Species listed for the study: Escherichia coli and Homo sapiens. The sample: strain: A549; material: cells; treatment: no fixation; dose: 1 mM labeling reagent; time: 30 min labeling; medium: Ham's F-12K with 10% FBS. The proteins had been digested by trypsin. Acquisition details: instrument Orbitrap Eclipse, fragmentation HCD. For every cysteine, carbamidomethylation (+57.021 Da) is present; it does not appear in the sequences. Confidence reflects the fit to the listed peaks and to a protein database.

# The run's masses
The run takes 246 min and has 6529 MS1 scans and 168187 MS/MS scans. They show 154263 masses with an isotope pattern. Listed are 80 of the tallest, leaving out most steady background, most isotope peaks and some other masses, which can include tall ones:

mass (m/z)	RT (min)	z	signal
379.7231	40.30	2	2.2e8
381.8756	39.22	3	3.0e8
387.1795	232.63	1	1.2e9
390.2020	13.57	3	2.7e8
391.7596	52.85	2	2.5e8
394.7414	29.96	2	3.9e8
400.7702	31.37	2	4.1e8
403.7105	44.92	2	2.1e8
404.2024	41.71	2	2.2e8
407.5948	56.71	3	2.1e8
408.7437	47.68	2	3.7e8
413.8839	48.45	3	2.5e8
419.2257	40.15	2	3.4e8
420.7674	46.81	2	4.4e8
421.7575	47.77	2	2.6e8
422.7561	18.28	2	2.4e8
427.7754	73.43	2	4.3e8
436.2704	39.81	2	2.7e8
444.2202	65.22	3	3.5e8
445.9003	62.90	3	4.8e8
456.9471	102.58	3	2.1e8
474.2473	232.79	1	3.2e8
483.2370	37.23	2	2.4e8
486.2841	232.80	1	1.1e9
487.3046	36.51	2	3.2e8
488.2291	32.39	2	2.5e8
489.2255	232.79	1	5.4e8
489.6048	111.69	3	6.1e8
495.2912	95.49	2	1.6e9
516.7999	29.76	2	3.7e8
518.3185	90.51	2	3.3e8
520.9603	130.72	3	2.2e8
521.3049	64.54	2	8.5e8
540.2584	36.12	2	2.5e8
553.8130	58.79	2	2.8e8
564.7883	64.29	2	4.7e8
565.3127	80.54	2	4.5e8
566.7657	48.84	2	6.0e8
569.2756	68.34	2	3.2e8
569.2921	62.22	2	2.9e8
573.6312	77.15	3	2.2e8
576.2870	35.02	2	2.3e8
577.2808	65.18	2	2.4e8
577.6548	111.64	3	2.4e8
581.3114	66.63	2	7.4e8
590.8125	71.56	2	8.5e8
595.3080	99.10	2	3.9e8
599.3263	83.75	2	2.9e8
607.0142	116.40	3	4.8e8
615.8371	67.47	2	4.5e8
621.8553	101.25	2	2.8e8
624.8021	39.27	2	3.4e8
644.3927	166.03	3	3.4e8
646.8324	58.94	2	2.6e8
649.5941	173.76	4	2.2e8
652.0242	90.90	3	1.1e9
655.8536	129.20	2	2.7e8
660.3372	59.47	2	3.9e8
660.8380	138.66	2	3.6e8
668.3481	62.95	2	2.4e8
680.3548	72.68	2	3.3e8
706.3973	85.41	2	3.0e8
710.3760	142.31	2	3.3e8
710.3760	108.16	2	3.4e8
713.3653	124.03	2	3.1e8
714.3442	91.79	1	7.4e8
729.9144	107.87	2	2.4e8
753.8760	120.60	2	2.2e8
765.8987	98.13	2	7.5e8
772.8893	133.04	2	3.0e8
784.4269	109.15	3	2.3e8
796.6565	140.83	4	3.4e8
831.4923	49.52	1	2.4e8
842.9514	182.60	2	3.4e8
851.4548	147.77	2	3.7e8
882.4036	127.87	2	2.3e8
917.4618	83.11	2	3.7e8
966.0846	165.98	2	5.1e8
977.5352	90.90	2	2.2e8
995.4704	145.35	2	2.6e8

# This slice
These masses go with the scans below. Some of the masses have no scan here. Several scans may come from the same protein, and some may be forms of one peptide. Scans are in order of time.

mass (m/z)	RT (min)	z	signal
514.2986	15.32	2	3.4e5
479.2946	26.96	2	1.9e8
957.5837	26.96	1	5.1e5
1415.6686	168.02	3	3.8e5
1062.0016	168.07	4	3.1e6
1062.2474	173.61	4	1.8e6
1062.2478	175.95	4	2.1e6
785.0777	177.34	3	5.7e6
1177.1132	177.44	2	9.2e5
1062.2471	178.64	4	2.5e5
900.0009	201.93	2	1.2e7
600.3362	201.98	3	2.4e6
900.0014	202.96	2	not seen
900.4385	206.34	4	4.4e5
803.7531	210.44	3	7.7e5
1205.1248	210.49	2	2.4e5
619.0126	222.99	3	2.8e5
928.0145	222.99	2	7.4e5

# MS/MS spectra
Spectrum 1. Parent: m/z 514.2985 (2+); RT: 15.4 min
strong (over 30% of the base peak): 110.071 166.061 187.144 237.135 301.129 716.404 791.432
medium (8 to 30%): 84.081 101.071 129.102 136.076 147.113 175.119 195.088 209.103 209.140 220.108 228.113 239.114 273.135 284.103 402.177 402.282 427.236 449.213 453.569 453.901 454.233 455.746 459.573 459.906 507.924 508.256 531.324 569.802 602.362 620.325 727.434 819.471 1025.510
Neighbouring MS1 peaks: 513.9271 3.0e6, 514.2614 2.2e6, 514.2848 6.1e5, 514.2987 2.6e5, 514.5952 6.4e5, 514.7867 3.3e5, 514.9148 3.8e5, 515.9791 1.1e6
Ion assignments: none
Proposed sequence: unassigned

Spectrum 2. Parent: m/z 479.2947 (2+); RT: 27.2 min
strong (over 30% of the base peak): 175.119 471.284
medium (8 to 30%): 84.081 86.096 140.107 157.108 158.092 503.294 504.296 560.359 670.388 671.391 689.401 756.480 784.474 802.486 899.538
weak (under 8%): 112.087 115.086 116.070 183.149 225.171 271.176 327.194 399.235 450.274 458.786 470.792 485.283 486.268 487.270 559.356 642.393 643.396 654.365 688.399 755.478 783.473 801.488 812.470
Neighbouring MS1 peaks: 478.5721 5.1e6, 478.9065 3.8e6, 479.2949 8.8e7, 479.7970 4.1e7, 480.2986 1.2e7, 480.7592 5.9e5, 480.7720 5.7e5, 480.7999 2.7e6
Ion assignments: 86.096 [L/I immonium] | 112.087 [R-NH3 immonium] | 157.108 [y1-H2O] | 158.092 [y1-NH3] | 175.119 [y1] | 271.176 [y2-NH3] | 399.235 [b3] | 486.268 [b4] | 559.356 [y5] | 642.393 [a6] | 670.388 [b6] | 688.399 [y6] | 755.478 [a7] | 783.473 [b7]
Proposed sequence: LRESLALR
Conf.: 0.95

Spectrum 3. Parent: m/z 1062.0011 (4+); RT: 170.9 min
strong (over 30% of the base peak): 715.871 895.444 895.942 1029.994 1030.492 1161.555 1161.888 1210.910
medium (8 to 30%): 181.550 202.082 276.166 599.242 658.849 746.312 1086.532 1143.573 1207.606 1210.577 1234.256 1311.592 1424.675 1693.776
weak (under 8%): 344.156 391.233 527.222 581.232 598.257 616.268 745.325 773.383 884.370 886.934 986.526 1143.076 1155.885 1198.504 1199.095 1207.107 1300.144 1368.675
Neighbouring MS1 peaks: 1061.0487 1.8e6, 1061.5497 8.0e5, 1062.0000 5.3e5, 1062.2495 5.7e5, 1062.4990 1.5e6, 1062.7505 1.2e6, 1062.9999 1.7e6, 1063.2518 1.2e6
Ion assignments: 202.082 [b2] | 276.166 [y2] | 344.156 [int. TGGQ] | 527.222 [b6-H2O] | 598.257 [b7-H2O] | 599.242 [b7-NH3] | 616.268 [b7] | 658.849 [y12^2] | 715.871 [y13^2] | 745.325 [b8-H2O] | 746.312 [b8-NH3] | 773.383 [y14^2] | 886.934 [y16-NH3^2] | 895.444 [y16^2] | 895.942 [y16^2 iso1] | 986.526 [y9] | 1029.994 [y19^2] | 1030.492 [y19^2 iso1] | 1086.532 [y20^2] | 1143.076 [y21^2] | 1143.573 [y21^2 iso1] | 1161.555 [y30^3] | 1161.888 [y30^3 iso1] | 1207.107 [y22^2] | 1207.606 [y22^2 iso1] | 1210.577 [y31^3] | 1210.910 [y31^3 iso1] | 1234.256 [y32^3] | 1300.144 [y23^2] | 1368.675 [y24^2]
Proposed sequence: SNTGGQAFPQCVFDHWQILPGDPFDNSSRPSQVVAETR
Conf.: 0.90

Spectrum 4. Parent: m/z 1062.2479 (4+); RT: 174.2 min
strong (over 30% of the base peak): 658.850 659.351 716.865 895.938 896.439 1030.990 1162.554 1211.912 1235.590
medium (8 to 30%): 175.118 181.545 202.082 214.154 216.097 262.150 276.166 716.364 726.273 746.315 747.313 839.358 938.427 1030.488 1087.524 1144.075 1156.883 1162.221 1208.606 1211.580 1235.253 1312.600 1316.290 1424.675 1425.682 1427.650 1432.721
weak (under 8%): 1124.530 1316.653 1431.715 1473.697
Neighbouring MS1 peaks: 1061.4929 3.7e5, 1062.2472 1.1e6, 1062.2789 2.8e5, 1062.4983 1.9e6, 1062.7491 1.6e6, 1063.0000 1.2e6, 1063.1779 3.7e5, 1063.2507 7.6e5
Ion assignments: 175.118 [y1] | 202.082 [b2] | 216.097 [int. TGG] | 276.166 [y2] | 658.850 [y12^2] | 659.351 [y12^2 iso1] | 716.364 [y13^2] | 716.865 [y13^2 iso1] | 746.315 [b8-NH3] | 747.313 [int. PQCVFD] | 895.938 [y16^2] | 896.439 [y16^2 iso1] | 1030.488 [y19^2] | 1030.990 [y19^2 iso1] | 1431.715 [y13] | 1432.721 [y13 iso1]
Proposed sequence: SNTGGQAFPQCVFDHWQILPGDPFDN[Deamidated]SSRPSQVVAETR
Conf.: 0.40

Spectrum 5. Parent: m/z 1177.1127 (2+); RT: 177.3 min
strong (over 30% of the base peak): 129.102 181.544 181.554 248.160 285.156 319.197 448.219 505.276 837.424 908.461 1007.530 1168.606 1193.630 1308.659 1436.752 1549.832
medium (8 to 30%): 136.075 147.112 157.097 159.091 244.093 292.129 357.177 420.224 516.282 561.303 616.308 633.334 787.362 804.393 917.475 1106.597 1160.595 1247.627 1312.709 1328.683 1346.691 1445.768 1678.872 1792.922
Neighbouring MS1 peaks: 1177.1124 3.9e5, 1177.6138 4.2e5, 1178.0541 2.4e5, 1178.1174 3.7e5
Ion assignments: 129.102 [a2] | 136.075 [Y immonium] | 147.112 [y1] | 157.097 [b2] | 159.091 [W immonium] | 244.093 [int. NE] | 248.160 [y2] | 285.156 [b3] | 292.129 [int. QY] | 319.197 [y3] | 357.177 [int. LNE] | 420.224 [a4] | 448.219 [b4] | 505.276 [y4] | 561.303 [b5] | 616.308 [y5-NH3] | 633.334 [y5] | 787.362 [b7-NH3] | 804.393 [b7] | 837.424 [y7] | 908.461 [y8] | 917.475 [b8] | 1007.530 [y9] | 1106.597 [y10] | 1160.595 [b10] | 1168.606 [precursor-NH3^2] | 1193.630 [y11] | 1247.627 [b11] | 1308.659 [y12] | 1328.683 [b12-H2O] | 1346.691 [b12] | 1436.752 [y13] | 1445.768 [b13] | 1549.832 [y14] | 1678.872 [y15] | 1792.922 [y16]
Proposed sequence: GVQYLNEIKDSVVAGFQWATK
Conf.: 0.99

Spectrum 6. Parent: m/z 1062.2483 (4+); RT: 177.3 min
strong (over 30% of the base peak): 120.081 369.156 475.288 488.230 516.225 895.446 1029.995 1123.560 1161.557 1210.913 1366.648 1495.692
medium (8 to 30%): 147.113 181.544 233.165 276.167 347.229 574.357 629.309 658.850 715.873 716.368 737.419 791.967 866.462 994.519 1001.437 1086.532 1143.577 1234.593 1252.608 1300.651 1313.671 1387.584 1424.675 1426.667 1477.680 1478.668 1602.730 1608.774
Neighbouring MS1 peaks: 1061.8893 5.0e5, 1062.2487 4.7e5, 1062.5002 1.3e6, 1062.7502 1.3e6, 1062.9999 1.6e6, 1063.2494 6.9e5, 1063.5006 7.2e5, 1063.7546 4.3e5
Ion assignments: 120.081 [F immonium] | 276.167 [y2] | 658.850 [y12^2] | 715.873 [y13^2] | 716.368 [y13^2 iso1] | 895.446 [y16^2] | 1029.995 [y19^2] | 1086.532 [y20^2] | 1161.557 [y30^3]
Proposed sequence: SN[Deamidated]TGGQAFPQCVFDHWQILPGDPFDNSSRPSQVVAETR
Conf.: 0.20
Not ruled out: SNTGGQAFPQCVFDHWQ[Deamidated]ILPGDPFDNSSRPSQVVAETR (confidence 0.10)

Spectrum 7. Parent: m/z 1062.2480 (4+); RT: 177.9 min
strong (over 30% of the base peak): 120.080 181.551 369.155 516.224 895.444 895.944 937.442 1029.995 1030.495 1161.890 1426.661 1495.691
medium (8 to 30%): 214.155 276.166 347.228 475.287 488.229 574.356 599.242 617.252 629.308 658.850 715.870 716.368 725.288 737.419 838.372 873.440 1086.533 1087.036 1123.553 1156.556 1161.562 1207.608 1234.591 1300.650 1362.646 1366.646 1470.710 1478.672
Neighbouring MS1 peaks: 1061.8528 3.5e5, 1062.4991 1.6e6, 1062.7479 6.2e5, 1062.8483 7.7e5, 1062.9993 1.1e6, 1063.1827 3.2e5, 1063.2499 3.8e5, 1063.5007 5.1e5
Relative to scan 3, the neutral mass is about 0.99 Da heavier. Recurring here: that scan's y2 and y12^2. Shifted by that mass, divided by the ion's charge: that scan's y13^2 to 716.368, y16^2 to 895.944, y19^2 to 1030.495, y20^2 to 1087.036, y22^2 to 1207.608.
Ion assignments: 120.080 [F immonium] | 276.166 [y2] | 599.242 [b7-NH3] | 658.850 [y12^2] | 716.368 [y13^2] | 895.944 [y16^2] | 1030.495 [y19^2] | 1087.036 [y20^2] | 1161.890 [y30^3] | 1207.608 [y22^2] | 1234.591 [y32^3] | 1300.650 [y23^2]
Proposed sequence: SNTGGQAFPQCVFDHWQILPGDPFDN[Deamidated]SSRPSQVVAETR
Conf.: 0.80

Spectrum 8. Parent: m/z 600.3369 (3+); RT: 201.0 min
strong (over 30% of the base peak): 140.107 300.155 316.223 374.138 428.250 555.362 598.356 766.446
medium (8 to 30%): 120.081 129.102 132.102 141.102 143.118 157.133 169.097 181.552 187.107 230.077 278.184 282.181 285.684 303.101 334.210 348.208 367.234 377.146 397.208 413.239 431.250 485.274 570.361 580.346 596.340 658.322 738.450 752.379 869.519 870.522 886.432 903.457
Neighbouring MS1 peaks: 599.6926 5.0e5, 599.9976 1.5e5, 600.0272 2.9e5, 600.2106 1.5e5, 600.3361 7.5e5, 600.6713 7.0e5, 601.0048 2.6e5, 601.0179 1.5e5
Ion assignments: 120.081 [F immonium] | 132.102 [y1] | 141.102 [b3-H2O^2] | 143.118 [a2] | 282.181 [b3-NH3] | 300.155 [int. EGI] | 316.223 [y2] | 348.208 [b7^2] | 377.146 [int. DNF] | 397.208 [int. EGIP] | 413.239 [y3-H2O] | 428.250 [b4] | 431.250 [y3] | 485.274 [b5] | 570.361 [a6] | 580.346 [b6-H2O] | 598.356 [b6] | 658.322 [int. PALDNF] | 738.450 [a8] | 766.446 [b8]
Proposed sequence: GLKEGIPALDNFLDK[Propionyl]L
Conf.: 0.90

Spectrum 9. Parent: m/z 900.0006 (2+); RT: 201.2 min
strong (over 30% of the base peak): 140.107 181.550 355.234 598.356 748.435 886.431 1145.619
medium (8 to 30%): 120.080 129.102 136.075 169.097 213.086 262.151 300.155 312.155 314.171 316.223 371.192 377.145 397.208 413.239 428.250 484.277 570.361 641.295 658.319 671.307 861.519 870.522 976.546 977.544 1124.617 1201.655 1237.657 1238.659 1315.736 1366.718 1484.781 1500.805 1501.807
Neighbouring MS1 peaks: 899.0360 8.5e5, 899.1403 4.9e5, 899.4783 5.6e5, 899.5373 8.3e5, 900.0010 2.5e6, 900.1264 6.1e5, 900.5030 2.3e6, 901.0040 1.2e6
Ion assignments: 120.080 [F immonium] | 300.155 [int. EGI] | 316.223 [y2] | 377.145 [int. DNF] | 397.208 [int. EGIP] | 413.239 [y3-H2O] | 428.250 [b4] | 570.361 [a6] | 598.356 [b6] | 658.319 [int. PALDNF] | 748.435 [b8-H2O] | 861.519 [b9-H2O] | 976.546 [b10-H2O] | 977.544 [b10-H2O iso1] | 1201.655 [y10] | 1237.657 [b12-H2O] | 1238.659 [b12-H2O iso1] | 1500.805 [y13] | 1501.807 [y13 iso1]
Proposed sequence: GLKEGIPALDNFLDK[Propionyl]L
Conf.: 0.40

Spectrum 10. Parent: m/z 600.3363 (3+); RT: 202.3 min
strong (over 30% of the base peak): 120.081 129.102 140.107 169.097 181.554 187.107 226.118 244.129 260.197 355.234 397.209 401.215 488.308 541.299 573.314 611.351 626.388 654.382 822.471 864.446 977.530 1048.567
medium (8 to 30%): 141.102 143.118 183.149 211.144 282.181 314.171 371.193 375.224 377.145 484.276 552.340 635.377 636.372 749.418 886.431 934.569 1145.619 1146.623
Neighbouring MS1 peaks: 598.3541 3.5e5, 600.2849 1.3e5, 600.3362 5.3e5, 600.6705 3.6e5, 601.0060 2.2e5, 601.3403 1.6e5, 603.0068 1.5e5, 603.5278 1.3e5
Ion assignments: 120.081 [F immonium] | 141.102 [int. PA-CO] | 143.118 [a2] | 169.097 [int. PA] | 183.149 [int. IP-CO] | 211.144 [int. IP] | 244.129 [int. DK] | 260.197 [y2] | 282.181 [int. IPA] | 314.171 [int. K[Propionyl]E] | 355.234 [b3] | 371.193 [int. K[Propionyl]EG] | 375.224 [y3] | 377.145 [int. DNF] | 397.209 [int. EGIP] | 484.276 [b4] | 488.308 [y4] | 541.299 [b5] | 573.314 [y10^2] | 626.388 [a6] | 635.377 [y5] | 636.372 [b6-H2O] | 654.382 [b6] | 749.418 [y6] | 822.471 [b8] | 864.446 [y7] | 977.530 [y8] | 1048.567 [y9] | 1145.619 [y10] | 1146.623 [b11-H2O]
Proposed sequence: GLK[Propionyl]EGIPALDNFLDKL
Conf.: 0.90

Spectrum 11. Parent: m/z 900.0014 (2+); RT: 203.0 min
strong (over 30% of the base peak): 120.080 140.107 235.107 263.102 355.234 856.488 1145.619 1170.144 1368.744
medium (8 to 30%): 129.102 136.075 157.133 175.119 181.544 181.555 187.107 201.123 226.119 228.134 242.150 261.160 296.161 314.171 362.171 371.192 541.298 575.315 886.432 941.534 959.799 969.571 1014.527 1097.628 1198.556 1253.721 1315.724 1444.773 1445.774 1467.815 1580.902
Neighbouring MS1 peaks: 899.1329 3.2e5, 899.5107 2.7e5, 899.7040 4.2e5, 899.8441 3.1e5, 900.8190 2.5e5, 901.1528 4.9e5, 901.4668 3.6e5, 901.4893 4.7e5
Ion assignments: 120.080 [F immonium] | 355.234 [b3] | 371.192 [int. K[Propionyl]EG] | 541.298 [b5] | 1145.619 [y10] | 1315.724 [y12] | 1444.773 [y13] | 1445.774 [y13 iso1]
Proposed sequence: GLK[Propionyl]EGIPALDNFLDKL
Conf.: 0.40

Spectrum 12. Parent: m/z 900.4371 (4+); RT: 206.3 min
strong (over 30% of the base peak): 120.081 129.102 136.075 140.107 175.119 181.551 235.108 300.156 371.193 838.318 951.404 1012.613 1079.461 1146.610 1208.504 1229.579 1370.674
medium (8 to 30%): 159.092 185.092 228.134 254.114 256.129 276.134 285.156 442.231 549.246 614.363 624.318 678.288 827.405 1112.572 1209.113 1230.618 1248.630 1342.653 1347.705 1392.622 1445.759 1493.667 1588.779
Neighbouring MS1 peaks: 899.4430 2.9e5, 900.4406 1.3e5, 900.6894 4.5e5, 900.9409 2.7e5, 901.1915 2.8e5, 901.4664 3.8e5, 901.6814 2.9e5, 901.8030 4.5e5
Ion assignments: 120.081 [F immonium] | 129.102 [a2] | 136.075 [Y immonium] | 159.092 [W immonium] | 175.119 [y1] | 228.134 [int. VQ] | 276.134 [int. FQ] | 285.156 [b3] | 371.193 [int. K[Propionyl]EG] | 442.231 [int. K[Propionyl]EGA] | 549.246 [y4] | 624.318 [b11^2] | 678.288 [y5] | 838.318 [y6] | 951.404 [y7] | 1079.461 [y9] | 1208.504 [y10] | 1392.622 [y11] | 1445.759 [b13] | 1493.667 [y12]
Proposed sequence: GVQYLNEIKDSVVAGFQWATK[Propionyl]EGALCEENMR
Conf.: 0.40

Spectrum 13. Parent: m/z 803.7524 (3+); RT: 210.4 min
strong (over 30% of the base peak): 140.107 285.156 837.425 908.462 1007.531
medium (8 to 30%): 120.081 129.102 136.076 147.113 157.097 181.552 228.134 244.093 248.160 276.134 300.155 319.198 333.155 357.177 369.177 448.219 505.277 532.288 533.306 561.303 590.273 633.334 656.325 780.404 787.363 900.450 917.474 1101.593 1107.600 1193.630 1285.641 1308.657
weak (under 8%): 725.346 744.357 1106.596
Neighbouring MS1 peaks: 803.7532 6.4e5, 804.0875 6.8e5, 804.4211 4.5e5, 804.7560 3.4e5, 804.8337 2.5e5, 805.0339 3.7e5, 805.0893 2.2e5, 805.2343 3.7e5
Compared with scan 5, this peptide measures about 56.02 Da heavier. Shared peaks include scan 5's y4, y5, y7, y8, y9, y10, y11 and y12.
Ion assignments: 120.081 [F immonium] | 129.102 [a2] | 136.076 [Y immonium] | 147.113 [y1] | 157.097 [b2] | 228.134 [int. VQ] | 244.093 [int. NE] | 248.160 [y2] | 276.134 [int. FQ] | 285.156 [b3] | 300.155 [int. K[Propionyl]D] | 319.198 [y3] | 333.155 [int. GFQ] | 357.177 [int. LNE] | 448.219 [b4] | 505.277 [y4] | 533.306 [a5] | 561.303 [b5] | 633.334 [y5] | 780.404 [y6] | 787.363 [b7-NH3] | 837.425 [y7] | 900.450 [b8-NH3] | 908.462 [y8] | 917.474 [b8] | 1007.531 [y9] | 1101.593 [b9] | 1106.596 [y10] | 1107.600 [y10 iso1] | 1193.630 [y11] | 1285.641 [b11-H2O] | 1308.657 [y12]
Proposed sequence: GVQYLNEIK[Propionyl]DSVVAGFQWATK
Conf.: 0.90

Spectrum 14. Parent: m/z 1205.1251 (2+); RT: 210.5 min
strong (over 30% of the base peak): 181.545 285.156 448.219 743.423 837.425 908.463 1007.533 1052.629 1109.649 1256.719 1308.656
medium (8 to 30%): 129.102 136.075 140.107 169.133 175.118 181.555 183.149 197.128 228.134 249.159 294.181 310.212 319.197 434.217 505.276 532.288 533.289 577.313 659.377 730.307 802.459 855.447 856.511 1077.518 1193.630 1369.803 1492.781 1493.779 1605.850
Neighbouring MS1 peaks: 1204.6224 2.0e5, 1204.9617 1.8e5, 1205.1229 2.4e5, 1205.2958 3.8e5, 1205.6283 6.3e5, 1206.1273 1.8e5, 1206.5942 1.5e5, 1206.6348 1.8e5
The same neutral mass as scan 13, in a different charge state and at about the same time. The peaks in common include that scan's b4, y3, y4, y7, y8, y9, y11 and y12.
Ion assignments: 129.102 [a2] | 136.075 [Y immonium] | 228.134 [int. VAG] | 285.156 [b3] | 319.197 [y3] | 448.219 [b4] | 505.276 [y4] | 837.425 [y7] | 908.463 [y8] | 1007.533 [y9] | 1193.630 [y11] | 1308.656 [y12] | 1492.781 [y13] | 1493.779 [y13 iso1] | 1605.850 [y14]
Proposed sequence: GVQYLNEIK[Propionyl]DSVVAGFQWATK
Conf.: 0.90

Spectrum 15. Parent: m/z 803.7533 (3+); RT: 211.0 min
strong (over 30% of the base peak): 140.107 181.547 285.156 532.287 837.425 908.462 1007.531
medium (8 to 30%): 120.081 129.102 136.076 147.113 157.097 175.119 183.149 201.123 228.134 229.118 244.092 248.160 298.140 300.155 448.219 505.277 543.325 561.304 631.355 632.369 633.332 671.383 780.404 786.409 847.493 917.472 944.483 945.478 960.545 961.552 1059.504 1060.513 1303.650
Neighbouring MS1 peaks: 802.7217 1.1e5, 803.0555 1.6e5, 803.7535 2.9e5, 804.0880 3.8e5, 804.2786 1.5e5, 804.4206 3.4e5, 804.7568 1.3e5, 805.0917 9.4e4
The same neutral mass as scan 14, at another charge. The peaks in common include that scan's b3, b4, y4, y7, y8 and y9.
Ion assignments: 120.081 [F immonium] | 129.102 [a2] | 136.076 [Y immonium] | 147.113 [y1] | 157.097 [b2] | 228.134 [int. VQ] | 244.092 [int. NE] | 248.160 [y2] | 285.156 [b3] | 300.155 [int. K[Propionyl]D] | 448.219 [b4] | 505.277 [y4] | 561.304 [b5] | 633.332 [y5] | 780.404 [y6] | 837.425 [y7] | 908.462 [y8] | 917.472 [b8] | 944.483 [b17-NH3^2] | 1007.531 [y9] | 1303.650 [b11]
Proposed sequence: GVQYLNEIK[Propionyl]DSVVAGFQWATK
Conf.: 0.90

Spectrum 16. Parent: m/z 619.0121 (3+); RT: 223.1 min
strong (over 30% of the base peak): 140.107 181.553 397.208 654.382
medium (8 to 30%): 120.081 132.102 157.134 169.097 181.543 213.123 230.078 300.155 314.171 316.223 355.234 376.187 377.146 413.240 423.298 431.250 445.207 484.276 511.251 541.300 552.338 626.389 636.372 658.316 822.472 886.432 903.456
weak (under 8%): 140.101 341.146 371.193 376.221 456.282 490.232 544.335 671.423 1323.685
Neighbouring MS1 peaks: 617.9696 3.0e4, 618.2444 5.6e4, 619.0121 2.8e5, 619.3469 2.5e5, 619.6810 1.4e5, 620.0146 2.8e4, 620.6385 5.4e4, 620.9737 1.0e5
Compared with scan 8, the neutral mass is about 56.03 Da heavier. Shared peaks include that scan's y1, y2 and y3. Shifted by that mass, divided by the ion's charge: scan 8's b4 to 484.276, b5 to 541.300, b6 to 654.382, b7^2 to 376.221, b8 to 822.472.
Ion assignments: 120.081 [F immonium] | 132.102 [y1] | 300.155 [int. EGI] | 316.223 [y2] | 355.234 [b3] | 371.193 [int. K[Propionyl]EG] | 376.187 [int. FLD] | 376.221 [b7^2] | 377.146 [int. DNF] | 397.208 [int. EGIP] | 413.240 [y3-H2O] | 431.250 [y3] | 456.282 [a4] | 484.276 [b4] | 490.232 [int. LDNF] | 511.251 [int. PALDN] | 541.300 [b5] | 544.335 [y4] | 626.389 [a6] | 636.372 [b6-H2O] | 654.382 [b6] | 658.316 [int. PALDNF] | 822.472 [b8]
Proposed sequence: GLK[Propionyl]EGIPALDNFLDK[Propionyl]L
Conf.: 0.90

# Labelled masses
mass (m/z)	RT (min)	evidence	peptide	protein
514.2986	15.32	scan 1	unlabelled	-
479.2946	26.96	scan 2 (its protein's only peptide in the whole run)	LRESLALR	crfC (rests on one peptide)
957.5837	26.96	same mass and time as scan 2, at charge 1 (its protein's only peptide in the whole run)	LRESLALR	crfC (rests on one peptide)
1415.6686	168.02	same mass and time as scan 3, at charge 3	SNTGGQAFPQCVFDHWQILPGDPFDNSSRPSQVVAETR	EEF2
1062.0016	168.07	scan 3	SNTGGQAFPQCVFDHWQILPGDPFDNSSRPSQVVAETR	EEF2
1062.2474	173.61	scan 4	SNTGGQAFPQCVFDHWQILPGDPFDN[Deamidated]SSRPSQVVAETR (only a guess)	EEF2, if the peptide is right
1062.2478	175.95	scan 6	SN[Deamidated]TGGQAFPQCVFDHWQILPGDPFDNSSRPSQVVAETR (only a guess)	EEF2, if the peptide is right
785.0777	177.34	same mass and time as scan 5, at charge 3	GVQYLNEIKDSVVAGFQWATK	EEF2
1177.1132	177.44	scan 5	GVQYLNEIKDSVVAGFQWATK	EEF2
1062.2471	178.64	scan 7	SNTGGQAFPQCVFDHWQILPGDPFDN[Deamidated]SSRPSQVVAETR (uncertain)	EEF2, if the peptide is right
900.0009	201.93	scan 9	GLKEGIPALDNFLDK[Propionyl]L (only a guess)	EEF2, if the peptide is right
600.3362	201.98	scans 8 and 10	GLKEGIPALDNFLDK[Propionyl]L	EEF2
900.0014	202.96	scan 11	GLK[Propionyl]EGIPALDNFLDKL (only a guess)	EEF2, if the peptide is right
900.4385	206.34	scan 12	GVQYLNEIKDSVVAGFQWATK[Propionyl]EGALCEENMR (only a guess)	EEF2, if the peptide is right
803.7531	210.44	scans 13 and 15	GVQYLNEIK[Propionyl]DSVVAGFQWATK	EEF2
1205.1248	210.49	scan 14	GVQYLNEIK[Propionyl]DSVVAGFQWATK	EEF2
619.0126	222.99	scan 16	GLK[Propionyl]EGIPALDNFLDK[Propionyl]L	EEF2
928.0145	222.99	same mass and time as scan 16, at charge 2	GLK[Propionyl]EGIPALDNFLDK[Propionyl]L	EEF2

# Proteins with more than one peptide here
- Scans 3, 5, 8, 10, 13, 14, 15 and 16: 3 peptides of Elongation factor 2 (EEF2, P13639). These scans cover residues 668-688, 802-839 and 843-858 of its 858 residues. Scans 4, 6, 7, 9, 11 and 12 may belong here too.